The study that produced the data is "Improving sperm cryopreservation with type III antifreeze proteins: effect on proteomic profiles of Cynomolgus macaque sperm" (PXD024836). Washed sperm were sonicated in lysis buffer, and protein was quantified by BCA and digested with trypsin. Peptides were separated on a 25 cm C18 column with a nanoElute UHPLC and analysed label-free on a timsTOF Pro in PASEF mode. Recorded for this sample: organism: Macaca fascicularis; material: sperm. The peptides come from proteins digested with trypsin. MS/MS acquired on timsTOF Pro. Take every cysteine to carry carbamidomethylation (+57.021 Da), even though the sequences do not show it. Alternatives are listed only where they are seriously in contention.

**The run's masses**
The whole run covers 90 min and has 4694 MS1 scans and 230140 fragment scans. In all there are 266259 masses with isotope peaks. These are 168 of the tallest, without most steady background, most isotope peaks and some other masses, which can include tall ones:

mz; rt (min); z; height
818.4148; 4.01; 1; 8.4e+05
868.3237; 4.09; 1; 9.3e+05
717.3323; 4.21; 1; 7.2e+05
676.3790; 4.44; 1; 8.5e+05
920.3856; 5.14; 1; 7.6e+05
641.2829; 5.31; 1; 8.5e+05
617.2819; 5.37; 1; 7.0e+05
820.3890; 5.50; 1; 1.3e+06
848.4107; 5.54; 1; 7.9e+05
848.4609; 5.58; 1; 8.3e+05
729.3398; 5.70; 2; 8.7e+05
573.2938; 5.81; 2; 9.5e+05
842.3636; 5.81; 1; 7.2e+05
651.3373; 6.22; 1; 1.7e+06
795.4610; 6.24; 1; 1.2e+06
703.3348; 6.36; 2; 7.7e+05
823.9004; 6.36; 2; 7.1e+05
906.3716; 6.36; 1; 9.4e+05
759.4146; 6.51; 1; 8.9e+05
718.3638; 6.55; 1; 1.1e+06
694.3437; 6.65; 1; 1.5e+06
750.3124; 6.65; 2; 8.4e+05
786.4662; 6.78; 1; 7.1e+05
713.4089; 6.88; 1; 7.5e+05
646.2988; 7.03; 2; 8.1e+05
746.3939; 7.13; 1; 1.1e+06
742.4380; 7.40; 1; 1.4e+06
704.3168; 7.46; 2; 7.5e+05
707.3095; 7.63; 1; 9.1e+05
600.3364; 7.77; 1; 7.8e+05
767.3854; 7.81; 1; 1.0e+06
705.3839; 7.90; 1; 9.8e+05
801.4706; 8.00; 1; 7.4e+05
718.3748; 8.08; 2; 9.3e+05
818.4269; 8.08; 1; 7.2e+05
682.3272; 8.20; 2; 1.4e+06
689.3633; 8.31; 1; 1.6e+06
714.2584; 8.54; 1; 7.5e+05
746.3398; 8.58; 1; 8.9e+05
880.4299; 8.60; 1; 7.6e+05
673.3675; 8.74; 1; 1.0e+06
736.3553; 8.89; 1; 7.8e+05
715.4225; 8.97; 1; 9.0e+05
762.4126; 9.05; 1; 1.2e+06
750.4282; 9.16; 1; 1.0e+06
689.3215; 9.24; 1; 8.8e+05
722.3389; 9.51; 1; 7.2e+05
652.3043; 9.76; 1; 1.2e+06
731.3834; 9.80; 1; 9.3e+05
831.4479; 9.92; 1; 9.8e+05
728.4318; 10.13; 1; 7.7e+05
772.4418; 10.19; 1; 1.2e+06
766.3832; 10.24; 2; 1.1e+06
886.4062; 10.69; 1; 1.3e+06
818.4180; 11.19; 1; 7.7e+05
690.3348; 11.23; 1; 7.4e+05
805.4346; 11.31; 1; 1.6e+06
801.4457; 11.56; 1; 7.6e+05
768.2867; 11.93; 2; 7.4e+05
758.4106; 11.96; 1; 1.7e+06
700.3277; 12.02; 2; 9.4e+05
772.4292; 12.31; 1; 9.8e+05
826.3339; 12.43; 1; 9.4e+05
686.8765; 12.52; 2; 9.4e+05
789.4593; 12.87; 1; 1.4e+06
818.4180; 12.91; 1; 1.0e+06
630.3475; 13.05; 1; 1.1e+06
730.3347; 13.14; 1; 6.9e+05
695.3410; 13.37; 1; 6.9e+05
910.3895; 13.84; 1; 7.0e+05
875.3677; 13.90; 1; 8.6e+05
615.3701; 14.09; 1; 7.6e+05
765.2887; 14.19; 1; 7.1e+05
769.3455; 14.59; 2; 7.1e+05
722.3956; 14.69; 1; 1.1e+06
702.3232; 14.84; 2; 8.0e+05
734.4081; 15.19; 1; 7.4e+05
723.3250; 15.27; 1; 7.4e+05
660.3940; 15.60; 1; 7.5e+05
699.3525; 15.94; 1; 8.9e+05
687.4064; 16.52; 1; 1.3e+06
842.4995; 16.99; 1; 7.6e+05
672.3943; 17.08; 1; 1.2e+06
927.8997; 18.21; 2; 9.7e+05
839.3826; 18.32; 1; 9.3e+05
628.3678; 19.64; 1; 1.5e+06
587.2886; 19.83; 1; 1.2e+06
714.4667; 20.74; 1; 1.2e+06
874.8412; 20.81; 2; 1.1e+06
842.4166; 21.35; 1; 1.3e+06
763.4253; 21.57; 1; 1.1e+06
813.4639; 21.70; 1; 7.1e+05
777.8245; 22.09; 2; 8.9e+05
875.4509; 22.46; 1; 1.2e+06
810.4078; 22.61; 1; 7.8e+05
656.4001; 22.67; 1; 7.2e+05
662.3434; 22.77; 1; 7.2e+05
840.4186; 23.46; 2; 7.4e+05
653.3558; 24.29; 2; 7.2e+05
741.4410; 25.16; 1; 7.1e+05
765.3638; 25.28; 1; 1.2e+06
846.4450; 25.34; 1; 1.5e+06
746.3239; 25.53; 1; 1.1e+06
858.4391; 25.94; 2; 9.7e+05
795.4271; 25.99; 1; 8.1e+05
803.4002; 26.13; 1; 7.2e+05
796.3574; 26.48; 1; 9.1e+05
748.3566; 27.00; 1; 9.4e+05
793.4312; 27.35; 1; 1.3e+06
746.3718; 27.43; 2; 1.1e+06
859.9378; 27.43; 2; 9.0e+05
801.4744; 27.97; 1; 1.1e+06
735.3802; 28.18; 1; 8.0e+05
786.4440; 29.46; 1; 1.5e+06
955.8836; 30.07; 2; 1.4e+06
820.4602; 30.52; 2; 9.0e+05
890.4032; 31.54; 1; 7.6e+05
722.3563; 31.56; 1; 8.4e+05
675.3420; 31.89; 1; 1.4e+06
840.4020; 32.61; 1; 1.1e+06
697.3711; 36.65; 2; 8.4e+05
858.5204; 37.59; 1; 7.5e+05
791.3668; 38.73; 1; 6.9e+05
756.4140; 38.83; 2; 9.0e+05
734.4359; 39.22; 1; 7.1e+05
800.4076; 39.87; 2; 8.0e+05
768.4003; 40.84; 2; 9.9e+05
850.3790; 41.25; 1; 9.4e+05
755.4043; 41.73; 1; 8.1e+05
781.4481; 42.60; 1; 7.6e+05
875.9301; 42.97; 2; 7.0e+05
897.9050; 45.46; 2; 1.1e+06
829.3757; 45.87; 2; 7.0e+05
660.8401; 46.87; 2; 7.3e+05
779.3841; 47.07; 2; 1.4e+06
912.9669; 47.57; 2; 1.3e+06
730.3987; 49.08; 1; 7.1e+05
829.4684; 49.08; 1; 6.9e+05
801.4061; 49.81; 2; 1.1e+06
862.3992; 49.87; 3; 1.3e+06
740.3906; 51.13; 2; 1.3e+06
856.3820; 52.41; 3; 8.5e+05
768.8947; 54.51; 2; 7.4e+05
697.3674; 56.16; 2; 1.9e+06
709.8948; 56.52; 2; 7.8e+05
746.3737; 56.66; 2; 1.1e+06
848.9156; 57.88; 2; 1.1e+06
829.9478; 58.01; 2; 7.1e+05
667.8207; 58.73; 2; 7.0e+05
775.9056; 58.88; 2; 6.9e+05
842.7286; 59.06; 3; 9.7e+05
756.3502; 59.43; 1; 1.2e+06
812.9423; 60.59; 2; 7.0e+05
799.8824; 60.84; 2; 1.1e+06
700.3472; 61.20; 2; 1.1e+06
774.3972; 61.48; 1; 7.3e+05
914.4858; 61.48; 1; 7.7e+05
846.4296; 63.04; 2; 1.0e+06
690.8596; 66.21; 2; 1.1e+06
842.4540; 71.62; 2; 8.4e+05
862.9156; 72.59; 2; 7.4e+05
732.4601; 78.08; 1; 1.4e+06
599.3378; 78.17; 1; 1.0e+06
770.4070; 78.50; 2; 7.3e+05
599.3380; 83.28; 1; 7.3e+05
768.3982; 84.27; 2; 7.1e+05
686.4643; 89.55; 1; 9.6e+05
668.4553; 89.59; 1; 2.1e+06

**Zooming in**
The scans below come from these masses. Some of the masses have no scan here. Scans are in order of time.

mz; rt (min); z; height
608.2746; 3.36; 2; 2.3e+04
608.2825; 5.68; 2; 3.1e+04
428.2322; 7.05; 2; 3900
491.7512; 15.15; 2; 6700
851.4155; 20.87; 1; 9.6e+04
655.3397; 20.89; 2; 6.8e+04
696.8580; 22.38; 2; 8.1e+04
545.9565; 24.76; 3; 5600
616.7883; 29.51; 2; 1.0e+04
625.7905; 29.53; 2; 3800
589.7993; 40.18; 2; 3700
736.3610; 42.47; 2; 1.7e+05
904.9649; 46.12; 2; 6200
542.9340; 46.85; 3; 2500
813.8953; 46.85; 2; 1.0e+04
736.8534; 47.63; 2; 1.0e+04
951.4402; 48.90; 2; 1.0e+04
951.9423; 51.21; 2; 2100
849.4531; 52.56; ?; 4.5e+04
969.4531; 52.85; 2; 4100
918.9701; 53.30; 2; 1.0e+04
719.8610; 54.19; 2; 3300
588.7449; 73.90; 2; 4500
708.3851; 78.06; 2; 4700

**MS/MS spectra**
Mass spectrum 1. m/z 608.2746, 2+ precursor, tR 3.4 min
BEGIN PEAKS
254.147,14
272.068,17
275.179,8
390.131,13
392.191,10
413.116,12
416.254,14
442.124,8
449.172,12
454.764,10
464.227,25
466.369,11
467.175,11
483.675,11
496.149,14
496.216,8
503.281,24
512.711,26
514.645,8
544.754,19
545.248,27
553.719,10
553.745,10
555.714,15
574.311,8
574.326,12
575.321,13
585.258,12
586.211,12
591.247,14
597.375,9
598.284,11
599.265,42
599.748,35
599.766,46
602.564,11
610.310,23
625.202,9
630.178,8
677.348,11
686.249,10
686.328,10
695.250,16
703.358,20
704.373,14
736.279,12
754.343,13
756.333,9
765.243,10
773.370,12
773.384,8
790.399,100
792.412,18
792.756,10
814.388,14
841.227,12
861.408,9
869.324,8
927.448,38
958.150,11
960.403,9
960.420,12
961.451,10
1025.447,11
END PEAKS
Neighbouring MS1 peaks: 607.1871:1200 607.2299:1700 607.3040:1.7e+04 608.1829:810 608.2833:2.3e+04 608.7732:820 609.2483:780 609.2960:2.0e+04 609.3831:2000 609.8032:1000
Peak annotations:
m/z 416.25: y3
m/z 503.28: y4
m/z 574.33: y5
m/z 703.36: y6
m/z 790.40: y7
m/z 927.45: y8
m/z 464.23: y8++
m/z 686.33: y6-NH3
m/z 773.37: y7-NH3
m/z 272.07: b2-NH3
m/z 496.15: b4-NH3
m/z 695.25: b6-H2O
m/z 599.27: prec-H2O++
m/z 599.75: prec-NH3++
m/z 599.77: prec-H2O++ isotope
Proposed peptides: {"QCHSEASLQR": "80%"}

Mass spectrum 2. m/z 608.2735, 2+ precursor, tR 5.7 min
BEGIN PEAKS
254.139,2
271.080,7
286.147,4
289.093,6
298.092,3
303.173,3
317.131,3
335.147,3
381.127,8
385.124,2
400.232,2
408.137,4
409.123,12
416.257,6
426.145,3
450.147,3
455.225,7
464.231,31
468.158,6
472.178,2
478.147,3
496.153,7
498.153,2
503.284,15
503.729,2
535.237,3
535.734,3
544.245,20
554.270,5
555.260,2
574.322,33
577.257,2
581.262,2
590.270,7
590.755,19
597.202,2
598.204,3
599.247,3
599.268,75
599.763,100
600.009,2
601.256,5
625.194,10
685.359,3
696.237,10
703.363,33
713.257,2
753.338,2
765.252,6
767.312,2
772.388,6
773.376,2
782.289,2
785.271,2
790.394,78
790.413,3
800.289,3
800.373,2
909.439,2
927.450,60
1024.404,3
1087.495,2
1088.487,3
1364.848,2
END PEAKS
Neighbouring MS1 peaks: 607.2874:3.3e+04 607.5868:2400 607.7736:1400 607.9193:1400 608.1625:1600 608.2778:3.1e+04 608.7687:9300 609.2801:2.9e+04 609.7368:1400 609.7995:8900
Peak annotations:
m/z 303.17: y2
m/z 416.26: y3
m/z 503.28: y4
m/z 574.32: y5
m/z 703.36: y6
m/z 790.39: y7
m/z 927.45: y8
m/z 464.23: y8++
m/z 1087.50: y9
m/z 544.25: y9++
m/z 289.09: b2
m/z 426.15: b3
m/z 713.26: b6
m/z 800.29: b7
m/z 286.15: y2-NH3
m/z 685.36: y6-H2O
m/z 772.39: y7-H2O
m/z 773.38: y7-NH3
m/z 909.44: y8-H2O
m/z 455.23: y8-H2O++
m/z 535.24: y9-H2O++
m/z 535.73: y9-NH3++
m/z 271.08: b2-H2O
m/z 408.14: b3-H2O
m/z 409.12: b3-NH3
m/z 496.15: b4-NH3
m/z 625.19: b5-NH3
m/z 696.24: b6-NH3
m/z 782.29: b7-H2O
m/z 1024.40: b9-NH3
m/z 599.27: prec-H2O++
m/z 599.76: prec-NH3++
m/z 298.09: int. CH
m/z 385.12: int. CHS
Proposed peptides: {"QCHSEASLQR": "99%"}

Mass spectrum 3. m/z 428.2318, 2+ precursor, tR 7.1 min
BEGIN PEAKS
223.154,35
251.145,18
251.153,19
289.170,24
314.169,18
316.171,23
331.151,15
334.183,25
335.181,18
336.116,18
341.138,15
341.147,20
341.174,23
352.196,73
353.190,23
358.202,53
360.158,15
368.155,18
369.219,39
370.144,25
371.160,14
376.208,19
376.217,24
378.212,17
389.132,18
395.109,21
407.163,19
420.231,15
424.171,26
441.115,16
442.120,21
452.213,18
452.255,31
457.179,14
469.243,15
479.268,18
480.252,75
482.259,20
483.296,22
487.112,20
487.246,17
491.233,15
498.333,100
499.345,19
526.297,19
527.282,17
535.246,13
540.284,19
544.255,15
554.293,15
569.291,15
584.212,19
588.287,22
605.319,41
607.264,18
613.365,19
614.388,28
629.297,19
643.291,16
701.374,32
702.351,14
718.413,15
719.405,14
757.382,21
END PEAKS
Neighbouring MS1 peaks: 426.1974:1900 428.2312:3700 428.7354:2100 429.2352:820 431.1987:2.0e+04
Peak annotations:
m/z 376.22: y3
m/z 605.32: y5
m/z 718.41: y6
m/z 251.15: b2
m/z 352.20: b3
m/z 480.25: b4
m/z 358.20: y3-H2O
m/z 487.25: y4-NH3
m/z 588.29: y5-NH3
m/z 701.37: y6-NH3
m/z 334.18: b3-H2O
m/z 223.15: a2
Proposed peptides: {"HLTQQTK": "85%"}

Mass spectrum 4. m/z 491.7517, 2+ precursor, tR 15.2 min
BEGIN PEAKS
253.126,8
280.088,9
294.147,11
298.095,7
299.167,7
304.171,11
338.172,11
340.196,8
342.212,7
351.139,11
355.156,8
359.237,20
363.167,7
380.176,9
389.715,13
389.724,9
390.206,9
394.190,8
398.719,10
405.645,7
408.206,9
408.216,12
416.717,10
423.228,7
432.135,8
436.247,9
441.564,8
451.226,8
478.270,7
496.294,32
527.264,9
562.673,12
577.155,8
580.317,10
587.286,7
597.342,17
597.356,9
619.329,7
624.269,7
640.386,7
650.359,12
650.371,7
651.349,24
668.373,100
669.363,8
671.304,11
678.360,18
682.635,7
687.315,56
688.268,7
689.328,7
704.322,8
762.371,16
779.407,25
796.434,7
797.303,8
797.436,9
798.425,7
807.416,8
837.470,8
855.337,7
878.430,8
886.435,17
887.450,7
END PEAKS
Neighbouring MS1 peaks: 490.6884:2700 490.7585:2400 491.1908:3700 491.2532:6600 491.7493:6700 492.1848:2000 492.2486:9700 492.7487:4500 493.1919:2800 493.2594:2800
Peak annotations:
m/z 359.24: y3
m/z 496.29: y4
m/z 597.34: y5
m/z 668.37: y6
m/z 796.43: y7
m/z 398.72: y7++
m/z 624.27: b6
m/z 342.21: y3-NH3
m/z 580.32: y5-NH3
m/z 650.37: y6-H2O
m/z 651.35: y6-NH3
m/z 779.41: y7-NH3
m/z 389.72: y7-H2O++
m/z 390.21: y7-NH3++
m/z 423.23: int. ATHL
Proposed peptides: {"DAQATHLAR": "99%"}

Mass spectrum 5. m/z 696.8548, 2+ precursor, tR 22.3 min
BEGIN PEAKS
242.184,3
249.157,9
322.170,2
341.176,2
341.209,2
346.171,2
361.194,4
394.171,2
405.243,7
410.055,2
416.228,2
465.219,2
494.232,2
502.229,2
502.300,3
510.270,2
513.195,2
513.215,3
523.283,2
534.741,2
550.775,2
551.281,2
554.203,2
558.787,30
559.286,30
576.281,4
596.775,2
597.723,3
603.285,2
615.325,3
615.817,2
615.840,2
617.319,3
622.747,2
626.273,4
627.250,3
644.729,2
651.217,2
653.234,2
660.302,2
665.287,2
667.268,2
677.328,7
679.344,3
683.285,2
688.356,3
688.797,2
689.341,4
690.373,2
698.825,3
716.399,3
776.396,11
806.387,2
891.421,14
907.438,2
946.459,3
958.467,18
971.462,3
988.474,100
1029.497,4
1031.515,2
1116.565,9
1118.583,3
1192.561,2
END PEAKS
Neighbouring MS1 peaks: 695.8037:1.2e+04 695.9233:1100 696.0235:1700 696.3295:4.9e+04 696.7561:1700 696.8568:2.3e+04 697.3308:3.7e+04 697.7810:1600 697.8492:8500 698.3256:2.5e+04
Peak annotations:
m/z 361.19: y2
m/z 576.28: y4
m/z 677.33: y5
m/z 776.40: y6
m/z 891.42: y7
m/z 988.47: y8
m/z 1116.57: y9
m/z 558.79: y9++
m/z 615.33: y10++
m/z 405.24: b3
m/z 502.30: b4
m/z 617.32: b5
m/z 660.30: y5-NH3
m/z 249.16: a2
m/z 242.18: int. LK
m/z 341.18: int. KPD
m/z 559.29: y9++ isotope
Proposed peptides: {"YLKPDVTQSWR": "90%"}

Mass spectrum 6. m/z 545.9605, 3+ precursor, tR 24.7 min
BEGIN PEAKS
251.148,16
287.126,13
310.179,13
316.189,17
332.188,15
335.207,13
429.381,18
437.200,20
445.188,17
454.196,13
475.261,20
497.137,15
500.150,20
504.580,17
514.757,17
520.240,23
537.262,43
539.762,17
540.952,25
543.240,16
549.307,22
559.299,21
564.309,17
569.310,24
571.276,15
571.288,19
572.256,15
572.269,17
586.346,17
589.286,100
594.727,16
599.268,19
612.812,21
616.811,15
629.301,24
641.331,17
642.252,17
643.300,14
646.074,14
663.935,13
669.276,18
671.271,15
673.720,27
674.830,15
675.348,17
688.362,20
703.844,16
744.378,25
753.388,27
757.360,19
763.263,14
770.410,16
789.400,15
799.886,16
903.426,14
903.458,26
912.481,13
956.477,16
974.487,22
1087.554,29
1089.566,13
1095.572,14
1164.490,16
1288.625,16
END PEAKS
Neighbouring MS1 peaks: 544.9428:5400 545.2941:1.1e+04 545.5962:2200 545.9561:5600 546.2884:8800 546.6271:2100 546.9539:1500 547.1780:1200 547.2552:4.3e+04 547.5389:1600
Peak annotations:
m/z 332.19: y3
m/z 589.29: y5
m/z 688.36: y6
m/z 789.40: y7
m/z 903.46: y8
m/z 974.49: y9
m/z 1087.55: y10
m/z 612.81: y11++
m/z 641.33: y12++
m/z 549.31: b5
m/z 571.29: y5-H2O
m/z 572.27: y5-NH3
m/z 956.48: y9-H2O
m/z 753.39: y14-NH3++
Proposed peptides: {"LQLGHLANTVQENAK": "99%"}

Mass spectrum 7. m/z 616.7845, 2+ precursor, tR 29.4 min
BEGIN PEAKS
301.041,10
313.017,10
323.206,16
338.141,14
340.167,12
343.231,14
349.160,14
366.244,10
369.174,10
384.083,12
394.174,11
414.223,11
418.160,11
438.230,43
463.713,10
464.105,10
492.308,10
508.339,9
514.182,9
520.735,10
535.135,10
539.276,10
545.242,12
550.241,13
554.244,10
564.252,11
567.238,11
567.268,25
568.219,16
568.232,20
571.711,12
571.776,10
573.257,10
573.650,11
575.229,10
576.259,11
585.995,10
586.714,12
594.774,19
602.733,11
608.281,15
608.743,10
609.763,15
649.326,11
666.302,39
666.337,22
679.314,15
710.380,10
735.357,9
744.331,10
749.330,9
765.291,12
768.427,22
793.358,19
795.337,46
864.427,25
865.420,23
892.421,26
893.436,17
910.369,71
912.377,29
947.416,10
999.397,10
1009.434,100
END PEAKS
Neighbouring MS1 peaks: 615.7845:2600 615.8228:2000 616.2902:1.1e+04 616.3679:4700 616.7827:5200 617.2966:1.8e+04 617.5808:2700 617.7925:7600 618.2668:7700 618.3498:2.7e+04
Peak annotations: nothing assigned
Proposed peptides: not identified

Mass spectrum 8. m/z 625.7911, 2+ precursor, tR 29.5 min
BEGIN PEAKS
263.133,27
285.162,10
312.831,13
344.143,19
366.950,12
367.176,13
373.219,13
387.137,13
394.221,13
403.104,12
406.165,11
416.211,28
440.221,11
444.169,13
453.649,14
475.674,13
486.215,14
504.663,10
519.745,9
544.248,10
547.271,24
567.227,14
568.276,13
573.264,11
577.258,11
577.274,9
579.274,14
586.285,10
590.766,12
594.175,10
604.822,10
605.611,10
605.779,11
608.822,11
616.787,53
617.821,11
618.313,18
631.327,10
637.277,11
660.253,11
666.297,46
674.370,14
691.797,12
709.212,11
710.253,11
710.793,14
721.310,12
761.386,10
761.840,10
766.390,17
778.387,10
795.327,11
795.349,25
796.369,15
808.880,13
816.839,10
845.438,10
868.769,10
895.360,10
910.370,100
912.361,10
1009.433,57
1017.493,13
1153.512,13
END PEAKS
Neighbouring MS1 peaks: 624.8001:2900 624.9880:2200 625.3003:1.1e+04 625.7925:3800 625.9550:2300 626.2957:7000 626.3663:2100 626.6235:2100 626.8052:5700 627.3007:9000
Peak annotations:
m/z 567.23: y4
m/z 666.30: y5
m/z 795.35: y6
m/z 910.37: y7
m/z 1009.43: y8
m/z 616.79: prec-H2O++
m/z 344.14: int. VDE
Proposed peptides: {"QLVDEVMCTR": "99%"}

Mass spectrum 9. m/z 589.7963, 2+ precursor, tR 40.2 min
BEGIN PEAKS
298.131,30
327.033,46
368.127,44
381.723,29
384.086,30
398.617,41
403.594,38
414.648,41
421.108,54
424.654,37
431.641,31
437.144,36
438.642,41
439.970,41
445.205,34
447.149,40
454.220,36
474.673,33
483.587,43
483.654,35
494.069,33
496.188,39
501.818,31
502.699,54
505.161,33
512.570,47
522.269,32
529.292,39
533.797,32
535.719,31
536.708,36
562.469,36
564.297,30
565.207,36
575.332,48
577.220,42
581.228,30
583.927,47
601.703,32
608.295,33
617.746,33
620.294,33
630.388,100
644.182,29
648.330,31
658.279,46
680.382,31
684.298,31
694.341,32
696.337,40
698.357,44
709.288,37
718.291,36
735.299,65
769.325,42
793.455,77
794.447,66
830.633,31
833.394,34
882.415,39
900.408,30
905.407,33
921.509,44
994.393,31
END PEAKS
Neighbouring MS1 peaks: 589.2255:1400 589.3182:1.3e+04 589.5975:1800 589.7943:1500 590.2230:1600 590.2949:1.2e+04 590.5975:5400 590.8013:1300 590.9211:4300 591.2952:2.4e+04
Peak annotations:
m/z 630.39: y6
m/z 793.46: y7
m/z 921.51: y8
m/z 735.30: b6
m/z 905.41: b8
m/z 718.29: b6-NH3
Proposed peptides: {"CPQYSVAVVR": "70%"}

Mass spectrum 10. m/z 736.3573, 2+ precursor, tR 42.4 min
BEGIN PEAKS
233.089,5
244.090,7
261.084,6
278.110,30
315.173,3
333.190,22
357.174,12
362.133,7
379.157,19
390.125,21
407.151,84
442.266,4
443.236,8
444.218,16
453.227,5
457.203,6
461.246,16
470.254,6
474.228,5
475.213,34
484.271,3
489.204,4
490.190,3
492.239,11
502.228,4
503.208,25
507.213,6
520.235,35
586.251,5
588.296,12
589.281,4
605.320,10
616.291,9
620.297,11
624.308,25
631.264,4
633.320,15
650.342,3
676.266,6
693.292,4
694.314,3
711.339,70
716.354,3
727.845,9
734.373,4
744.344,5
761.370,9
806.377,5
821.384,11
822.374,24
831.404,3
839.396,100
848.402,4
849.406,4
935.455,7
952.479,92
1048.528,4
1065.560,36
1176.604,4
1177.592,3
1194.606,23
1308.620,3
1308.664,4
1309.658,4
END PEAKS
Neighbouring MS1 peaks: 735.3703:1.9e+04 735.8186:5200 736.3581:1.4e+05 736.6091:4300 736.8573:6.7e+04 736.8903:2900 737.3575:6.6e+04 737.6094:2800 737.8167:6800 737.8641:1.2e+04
Peak annotations:
m/z 333.19: y2
m/z 461.25: y3
m/z 624.31: y4
m/z 711.34: y5
m/z 839.40: y6
m/z 952.48: y7
m/z 1065.56: y8
m/z 1194.61: y9
m/z 278.11: b2
m/z 407.15: b3
m/z 520.24: b4
m/z 633.32: b5
m/z 761.37: b6
m/z 848.40: b7
m/z 443.24: y3-H2O
m/z 444.22: y3-NH3
m/z 694.31: y5-NH3
m/z 821.38: y6-H2O
m/z 822.37: y6-NH3
m/z 935.46: y7-NH3
m/z 1048.53: y8-NH3
m/z 1176.60: y9-H2O
m/z 261.08: b2-NH3
m/z 390.13: b3-NH3
m/z 502.23: b4-H2O
m/z 503.21: b4-NH3
m/z 616.29: b5-NH3
m/z 744.34: b6-NH3
m/z 379.16: a3
m/z 492.24: a4
m/z 605.32: a5
m/z 727.85: prec-NH3++
m/z 244.09: int. NE
m/z 357.17: int. NEL
m/z 470.25: int. NELL
m/z 484.27: int. ELLQ
m/z 507.21: int. QSYQ
m/z 849.41: b7 isotope
Proposed peptides: {"YNELLQSYQWK": "99%"}

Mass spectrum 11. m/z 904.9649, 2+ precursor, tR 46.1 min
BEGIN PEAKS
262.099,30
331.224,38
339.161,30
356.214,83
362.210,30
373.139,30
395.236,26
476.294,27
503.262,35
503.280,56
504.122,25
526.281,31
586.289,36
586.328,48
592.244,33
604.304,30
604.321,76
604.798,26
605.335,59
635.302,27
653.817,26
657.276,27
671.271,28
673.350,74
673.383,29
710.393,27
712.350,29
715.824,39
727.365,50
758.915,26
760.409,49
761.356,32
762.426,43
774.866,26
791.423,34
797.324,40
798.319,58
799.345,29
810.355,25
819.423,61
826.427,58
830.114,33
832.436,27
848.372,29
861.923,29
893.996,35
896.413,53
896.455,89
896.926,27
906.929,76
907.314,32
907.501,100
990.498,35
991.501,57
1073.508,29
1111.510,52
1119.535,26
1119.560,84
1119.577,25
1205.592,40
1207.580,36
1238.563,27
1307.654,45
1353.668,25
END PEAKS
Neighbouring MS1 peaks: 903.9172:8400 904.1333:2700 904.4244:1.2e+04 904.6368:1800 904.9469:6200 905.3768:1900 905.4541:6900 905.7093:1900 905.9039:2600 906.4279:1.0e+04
Peak annotations:
m/z 673.38: y6
m/z 760.41: y7
m/z 990.50: y9
m/z 1205.59: y12
m/z 653.82: y13++
m/z 727.37: y14++
m/z 356.21: b3
m/z 503.28: b4
m/z 604.32: b5
m/z 819.42: b8
m/z 586.33: b5-H2O
m/z 673.35: b6-H2O
m/z 791.42: a8
m/z 896.46: prec-NH3++
Proposed peptides: {"EIIFTSGATESN[Deamidated]NIAIK": "20%", "EIIFTSGATESNN[Deamidated]IAIK": "15%"}
Same sequence; the site is what is uncertain.

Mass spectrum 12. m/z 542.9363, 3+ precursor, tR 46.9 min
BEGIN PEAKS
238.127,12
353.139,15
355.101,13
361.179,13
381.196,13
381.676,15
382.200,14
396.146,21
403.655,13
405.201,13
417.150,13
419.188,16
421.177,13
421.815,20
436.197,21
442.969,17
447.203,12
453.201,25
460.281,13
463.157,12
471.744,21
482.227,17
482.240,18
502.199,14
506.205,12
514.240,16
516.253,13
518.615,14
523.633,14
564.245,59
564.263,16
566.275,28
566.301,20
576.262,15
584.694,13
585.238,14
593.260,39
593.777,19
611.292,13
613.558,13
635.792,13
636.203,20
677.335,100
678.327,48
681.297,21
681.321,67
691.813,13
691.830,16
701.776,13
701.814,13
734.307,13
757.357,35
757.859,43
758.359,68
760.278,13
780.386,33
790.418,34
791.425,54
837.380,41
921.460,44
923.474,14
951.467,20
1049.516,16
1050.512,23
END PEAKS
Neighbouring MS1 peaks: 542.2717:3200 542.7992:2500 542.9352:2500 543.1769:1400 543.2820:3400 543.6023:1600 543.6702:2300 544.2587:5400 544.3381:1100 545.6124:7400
Peak annotations:
m/z 436.20: y3
m/z 564.26: y4
m/z 677.34: y5
m/z 790.42: y6
m/z 921.46: y7
m/z 1049.52: y8
m/z 757.36: y12++
m/z 837.38: b7
m/z 419.19: b7++
m/z 516.25: y8-H2O++
m/z 635.79: y10-NH3++
m/z 593.26: int. PETHQ
m/z 757.86: y12++ isotope
m/z 758.36: y12++ 2nd isotope
Proposed peptides: {"LPETHQMLLQTCR": "99%"}

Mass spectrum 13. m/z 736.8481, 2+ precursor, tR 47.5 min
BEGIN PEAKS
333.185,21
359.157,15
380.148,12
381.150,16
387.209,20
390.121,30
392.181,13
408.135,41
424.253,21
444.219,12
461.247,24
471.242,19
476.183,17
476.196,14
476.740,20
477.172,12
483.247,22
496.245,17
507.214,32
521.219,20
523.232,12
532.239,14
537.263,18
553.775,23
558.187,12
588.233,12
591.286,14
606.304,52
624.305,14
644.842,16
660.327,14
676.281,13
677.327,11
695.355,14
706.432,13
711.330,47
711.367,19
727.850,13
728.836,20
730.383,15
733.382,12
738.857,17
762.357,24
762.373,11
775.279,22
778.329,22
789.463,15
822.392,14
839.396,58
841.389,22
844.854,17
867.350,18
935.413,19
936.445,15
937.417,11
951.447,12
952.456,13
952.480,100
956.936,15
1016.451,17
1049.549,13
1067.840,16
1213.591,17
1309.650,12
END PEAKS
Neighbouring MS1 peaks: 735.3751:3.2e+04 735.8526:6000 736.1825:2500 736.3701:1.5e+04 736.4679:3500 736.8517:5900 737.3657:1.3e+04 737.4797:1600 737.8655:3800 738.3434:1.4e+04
Against scan 10, this peptide measures about 0.98 Da heavier. Recurring here: that scan's y2, y3, y4, y5, y6 and y7. Shifted by that mass: scan 10's b3 to 408.14, b4 to 521.22, b6 to 762.36.
Peak annotations:
m/z 333.19: y2
m/z 461.25: y3
m/z 624.31: y4
m/z 711.33: y5
m/z 839.40: y6
m/z 952.48: y7
m/z 476.74: y7++
m/z 1309.65: y10
m/z 408.14: b3
m/z 521.22: b4
m/z 762.36: b6
m/z 444.22: y3-NH3
m/z 390.12: b3-H2O
m/z 380.15: a3
m/z 727.85: prec-H2O++
m/z 471.24: int. N[Deamidated]ELL
m/z 507.21: int. QSYQ
Proposed peptides: {"YN[Deamidated]ELLQSYQWK": "99%"}

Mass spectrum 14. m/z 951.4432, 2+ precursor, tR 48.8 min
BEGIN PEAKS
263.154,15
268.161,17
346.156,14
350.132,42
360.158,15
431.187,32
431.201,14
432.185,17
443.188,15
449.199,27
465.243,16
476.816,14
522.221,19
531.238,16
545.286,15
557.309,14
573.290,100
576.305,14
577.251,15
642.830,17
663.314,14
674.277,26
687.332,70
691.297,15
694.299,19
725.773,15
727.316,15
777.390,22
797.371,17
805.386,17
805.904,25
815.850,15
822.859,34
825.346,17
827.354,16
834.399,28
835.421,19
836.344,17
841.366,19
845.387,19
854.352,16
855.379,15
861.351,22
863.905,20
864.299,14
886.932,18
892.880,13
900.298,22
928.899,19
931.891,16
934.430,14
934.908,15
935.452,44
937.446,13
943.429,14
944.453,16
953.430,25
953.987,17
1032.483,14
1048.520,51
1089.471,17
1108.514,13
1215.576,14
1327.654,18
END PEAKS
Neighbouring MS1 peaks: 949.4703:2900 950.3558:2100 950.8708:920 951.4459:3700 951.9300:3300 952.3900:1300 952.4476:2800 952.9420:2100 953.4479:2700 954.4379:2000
Peak annotations:
m/z 573.29: y5
m/z 687.33: y6
m/z 834.40: y7
m/z 935.45: y8
m/z 1048.52: y9
m/z 663.31: y11++
m/z 805.39: y14++
m/z 886.93: y15++
m/z 350.13: b3
m/z 449.20: b4
m/z 577.25: b5
m/z 691.30: b6
m/z 854.35: b7
m/z 1215.58: b10
m/z 431.19: b4-H2O
m/z 674.28: b6-NH3
m/z 836.34: b7-H2O
Proposed peptides: {"EYGVQNYLTFNPTNNK": "99%"}

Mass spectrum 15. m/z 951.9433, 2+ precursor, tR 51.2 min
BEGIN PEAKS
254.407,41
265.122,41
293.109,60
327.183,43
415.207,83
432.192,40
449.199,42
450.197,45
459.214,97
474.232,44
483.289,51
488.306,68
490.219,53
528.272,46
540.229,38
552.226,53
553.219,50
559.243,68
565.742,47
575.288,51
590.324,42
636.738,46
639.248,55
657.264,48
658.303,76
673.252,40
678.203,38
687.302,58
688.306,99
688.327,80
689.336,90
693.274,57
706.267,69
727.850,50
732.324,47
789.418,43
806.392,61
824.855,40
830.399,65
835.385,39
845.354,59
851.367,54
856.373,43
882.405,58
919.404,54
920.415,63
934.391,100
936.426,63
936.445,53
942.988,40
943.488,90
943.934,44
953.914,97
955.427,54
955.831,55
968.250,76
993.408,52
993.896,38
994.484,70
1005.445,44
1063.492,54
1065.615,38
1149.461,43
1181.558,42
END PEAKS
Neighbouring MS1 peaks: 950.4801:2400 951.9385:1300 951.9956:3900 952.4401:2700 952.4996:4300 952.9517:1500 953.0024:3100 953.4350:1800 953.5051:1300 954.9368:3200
Peak annotations: nothing assigned
Proposed peptides: not identified

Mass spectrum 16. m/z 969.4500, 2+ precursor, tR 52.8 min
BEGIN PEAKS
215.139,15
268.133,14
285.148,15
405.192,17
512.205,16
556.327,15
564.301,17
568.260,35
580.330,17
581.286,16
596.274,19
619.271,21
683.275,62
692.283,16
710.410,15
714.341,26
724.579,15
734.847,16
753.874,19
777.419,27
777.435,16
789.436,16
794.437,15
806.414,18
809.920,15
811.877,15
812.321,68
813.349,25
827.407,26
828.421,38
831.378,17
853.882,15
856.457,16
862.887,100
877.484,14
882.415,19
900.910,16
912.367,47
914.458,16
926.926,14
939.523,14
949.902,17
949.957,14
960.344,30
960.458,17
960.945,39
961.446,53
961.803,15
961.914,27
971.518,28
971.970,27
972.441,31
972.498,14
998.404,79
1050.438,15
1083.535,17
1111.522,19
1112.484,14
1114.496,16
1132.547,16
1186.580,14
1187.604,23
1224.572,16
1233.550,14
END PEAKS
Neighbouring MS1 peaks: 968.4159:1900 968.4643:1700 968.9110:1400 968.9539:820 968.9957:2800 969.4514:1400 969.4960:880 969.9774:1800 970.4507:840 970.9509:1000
Peak annotations:
m/z 405.19: y3
m/z 568.26: y4
m/z 683.28: y5
m/z 812.32: y6
m/z 998.40: y7
m/z 1224.57: y9
m/z 215.14: b2
m/z 714.34: b7
m/z 827.41: b8
m/z 853.88: y14-NH3++
m/z 960.46: prec-H2O++
m/z 960.95: prec-NH3++
m/z 961.45: prec-NH3++ isotope
Proposed peptides: {"TIVGNNDLLWEDYEEK": "90%"}

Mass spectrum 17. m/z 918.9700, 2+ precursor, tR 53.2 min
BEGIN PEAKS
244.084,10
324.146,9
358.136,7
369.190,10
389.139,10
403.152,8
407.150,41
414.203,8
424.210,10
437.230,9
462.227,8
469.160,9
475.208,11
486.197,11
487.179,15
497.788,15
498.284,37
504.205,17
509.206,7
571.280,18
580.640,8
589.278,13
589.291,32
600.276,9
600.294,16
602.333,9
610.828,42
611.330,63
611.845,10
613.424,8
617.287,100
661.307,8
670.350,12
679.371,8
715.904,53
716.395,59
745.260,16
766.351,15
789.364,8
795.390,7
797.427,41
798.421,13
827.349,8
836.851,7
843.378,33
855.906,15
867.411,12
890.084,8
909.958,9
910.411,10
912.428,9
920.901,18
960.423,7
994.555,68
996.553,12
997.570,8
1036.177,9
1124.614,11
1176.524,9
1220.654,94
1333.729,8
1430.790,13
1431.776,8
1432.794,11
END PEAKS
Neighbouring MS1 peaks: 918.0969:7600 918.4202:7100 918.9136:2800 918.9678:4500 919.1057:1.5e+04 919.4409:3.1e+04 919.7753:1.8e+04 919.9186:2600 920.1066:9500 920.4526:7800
Peak annotations:
m/z 994.56: y9
m/z 497.79: y9++
m/z 1220.65: y11
m/z 610.83: y11++
m/z 1333.73: y12
m/z 1430.79: y13
m/z 715.90: y13++
m/z 797.43: y14++
m/z 407.15: b3
m/z 504.21: b4
m/z 617.29: b5
m/z 843.38: b7
m/z 389.14: b3-H2O
m/z 486.20: b4-H2O
m/z 487.18: b4-NH3
m/z 589.29: a5
m/z 909.96: prec-H2O++
m/z 611.33: y11++ isotope
Proposed peptides: {"ENYPIPEPGPNEVLLR": "85%"}

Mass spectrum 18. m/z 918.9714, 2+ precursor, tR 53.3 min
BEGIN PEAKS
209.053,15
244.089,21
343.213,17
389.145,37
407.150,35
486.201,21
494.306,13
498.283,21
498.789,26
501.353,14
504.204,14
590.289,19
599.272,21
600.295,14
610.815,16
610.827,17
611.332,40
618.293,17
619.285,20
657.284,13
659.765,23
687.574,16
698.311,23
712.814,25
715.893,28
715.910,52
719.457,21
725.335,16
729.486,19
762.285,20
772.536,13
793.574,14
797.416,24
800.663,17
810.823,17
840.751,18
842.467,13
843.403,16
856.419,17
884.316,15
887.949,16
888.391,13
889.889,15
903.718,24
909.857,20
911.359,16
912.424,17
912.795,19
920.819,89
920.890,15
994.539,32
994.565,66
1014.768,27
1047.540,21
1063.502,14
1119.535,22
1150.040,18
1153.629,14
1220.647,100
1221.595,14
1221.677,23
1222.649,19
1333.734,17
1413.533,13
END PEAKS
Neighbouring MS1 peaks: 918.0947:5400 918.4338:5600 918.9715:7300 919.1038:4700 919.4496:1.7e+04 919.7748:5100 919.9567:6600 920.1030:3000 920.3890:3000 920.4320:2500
Same precursor as scan 17 and at about the same time. Recurring here: that scan's b3, b4, y9, y11, y11++, y12, y13++ and y14++.
Peak annotations:
m/z 994.57: y9
m/z 1220.65: y11
m/z 610.83: y11++
m/z 1333.73: y12
m/z 715.91: y13++
m/z 797.42: y14++
m/z 244.09: b2
m/z 407.15: b3
m/z 504.20: b4
m/z 843.40: b7
m/z 389.15: b3-H2O
m/z 486.20: b4-H2O
m/z 599.27: b5-H2O
Proposed peptides: {"ENYPIPEPGPNEVLLR": "70%"}

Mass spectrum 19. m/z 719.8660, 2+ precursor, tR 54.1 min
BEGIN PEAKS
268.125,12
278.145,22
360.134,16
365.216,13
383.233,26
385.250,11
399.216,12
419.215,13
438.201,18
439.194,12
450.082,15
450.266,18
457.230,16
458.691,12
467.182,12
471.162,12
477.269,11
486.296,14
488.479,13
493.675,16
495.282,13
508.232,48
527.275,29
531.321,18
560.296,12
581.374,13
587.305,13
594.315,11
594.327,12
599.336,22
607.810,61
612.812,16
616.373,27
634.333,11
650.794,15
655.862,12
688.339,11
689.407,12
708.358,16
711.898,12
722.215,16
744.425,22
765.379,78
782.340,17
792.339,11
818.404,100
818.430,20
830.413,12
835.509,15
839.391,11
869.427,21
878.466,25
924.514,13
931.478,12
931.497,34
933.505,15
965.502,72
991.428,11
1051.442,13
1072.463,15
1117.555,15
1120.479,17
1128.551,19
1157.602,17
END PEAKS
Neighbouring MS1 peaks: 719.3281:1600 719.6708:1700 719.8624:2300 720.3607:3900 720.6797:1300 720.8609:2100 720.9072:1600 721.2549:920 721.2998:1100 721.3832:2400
Peak annotations:
m/z 818.43: y7
m/z 931.50: y8
m/z 1117.56: y10
m/z 607.81: y11++
m/z 508.23: b5
Proposed peptides: {"[Gln->pyro-Glu]-QLPDAICQAQALK": "55%"}

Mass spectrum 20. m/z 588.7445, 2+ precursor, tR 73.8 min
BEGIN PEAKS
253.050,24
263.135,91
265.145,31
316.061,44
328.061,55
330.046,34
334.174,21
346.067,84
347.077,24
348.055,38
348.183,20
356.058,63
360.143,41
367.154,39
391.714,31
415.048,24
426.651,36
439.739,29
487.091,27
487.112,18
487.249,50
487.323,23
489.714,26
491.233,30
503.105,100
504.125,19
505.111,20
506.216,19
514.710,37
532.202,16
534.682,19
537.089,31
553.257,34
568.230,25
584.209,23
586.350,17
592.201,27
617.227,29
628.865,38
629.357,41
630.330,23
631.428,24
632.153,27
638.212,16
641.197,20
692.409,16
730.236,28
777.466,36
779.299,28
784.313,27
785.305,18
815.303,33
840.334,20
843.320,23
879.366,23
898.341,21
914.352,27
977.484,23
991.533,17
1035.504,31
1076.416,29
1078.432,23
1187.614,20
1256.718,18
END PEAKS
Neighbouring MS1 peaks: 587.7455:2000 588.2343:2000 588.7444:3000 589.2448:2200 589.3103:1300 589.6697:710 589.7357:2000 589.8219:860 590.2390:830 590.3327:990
Peak annotations:
m/z 263.14: y2
m/z 334.17: y3
m/z 506.22: y5
m/z 843.32: b7
m/z 914.35: b8
Proposed peptides: {"RPCCPGDAFP": "25%"}

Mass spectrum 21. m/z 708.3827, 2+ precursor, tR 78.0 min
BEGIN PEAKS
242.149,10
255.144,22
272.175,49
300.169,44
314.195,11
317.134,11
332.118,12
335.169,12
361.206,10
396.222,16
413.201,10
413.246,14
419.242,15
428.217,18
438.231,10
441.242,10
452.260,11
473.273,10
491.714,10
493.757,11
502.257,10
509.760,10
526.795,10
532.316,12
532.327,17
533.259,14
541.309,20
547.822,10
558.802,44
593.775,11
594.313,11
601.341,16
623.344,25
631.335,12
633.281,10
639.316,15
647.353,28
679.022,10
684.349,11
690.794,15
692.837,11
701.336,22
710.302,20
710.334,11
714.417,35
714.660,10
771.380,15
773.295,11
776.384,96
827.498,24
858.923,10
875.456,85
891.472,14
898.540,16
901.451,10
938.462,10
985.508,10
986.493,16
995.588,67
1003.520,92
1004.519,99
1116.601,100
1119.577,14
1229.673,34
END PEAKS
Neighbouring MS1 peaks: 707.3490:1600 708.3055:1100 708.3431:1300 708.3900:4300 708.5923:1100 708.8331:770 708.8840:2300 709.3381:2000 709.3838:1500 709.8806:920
Peak annotations:
m/z 419.24: y3
m/z 532.33: y4
m/z 647.35: y5
m/z 776.38: y6
m/z 875.46: y7
m/z 438.23: y7++
m/z 1003.52: y8
m/z 502.26: y8++
m/z 1116.60: y9
m/z 558.80: y9++
m/z 1229.67: y10
m/z 300.17: b2
m/z 413.25: b3
m/z 541.31: b4
m/z 985.51: y8-H2O
m/z 986.49: y8-NH3
m/z 493.76: y8-NH3++
m/z 623.34: b5-NH3
m/z 272.18: a2
m/z 242.15: int. IQ
m/z 1004.52: y8 isotope
Proposed peptides: {"WLIQVEDLMLR": "99%"}

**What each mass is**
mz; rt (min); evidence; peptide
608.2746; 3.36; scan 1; QCHSEASLQR (uncertain)
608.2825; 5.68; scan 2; QCHSEASLQR
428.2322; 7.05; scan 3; HLTQQTK
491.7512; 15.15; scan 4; DAQATHLAR
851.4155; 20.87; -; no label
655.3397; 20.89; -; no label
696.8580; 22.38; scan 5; YLKPDVTQSWR
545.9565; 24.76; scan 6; LQLGHLANTVQENAK
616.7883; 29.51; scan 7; no label
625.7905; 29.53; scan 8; QLVDEVMCTR
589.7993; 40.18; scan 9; CPQYSVAVVR (uncertain)
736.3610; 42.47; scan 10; YNELLQSYQWK
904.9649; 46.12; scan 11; EIIFTSGATESN[Deamidated]NIAIK (only a guess)
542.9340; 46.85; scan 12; LPETHQMLLQTCR
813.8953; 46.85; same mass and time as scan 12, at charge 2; LPETHQMLLQTCR
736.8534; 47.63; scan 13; YN[Deamidated]ELLQSYQWK
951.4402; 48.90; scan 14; EYGVQNYLTFNPTNNK
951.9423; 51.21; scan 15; no label
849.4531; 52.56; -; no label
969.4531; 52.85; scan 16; TIVGNNDLLWEDYEEK
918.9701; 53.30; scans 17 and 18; ENYPIPEPGPNEVLLR
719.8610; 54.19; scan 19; [Gln->pyro-Glu]-QLPDAICQAQALK (uncertain)
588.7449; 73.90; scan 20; RPCCPGDAFP (only a guess)
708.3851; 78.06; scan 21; WLIQVEDLMLR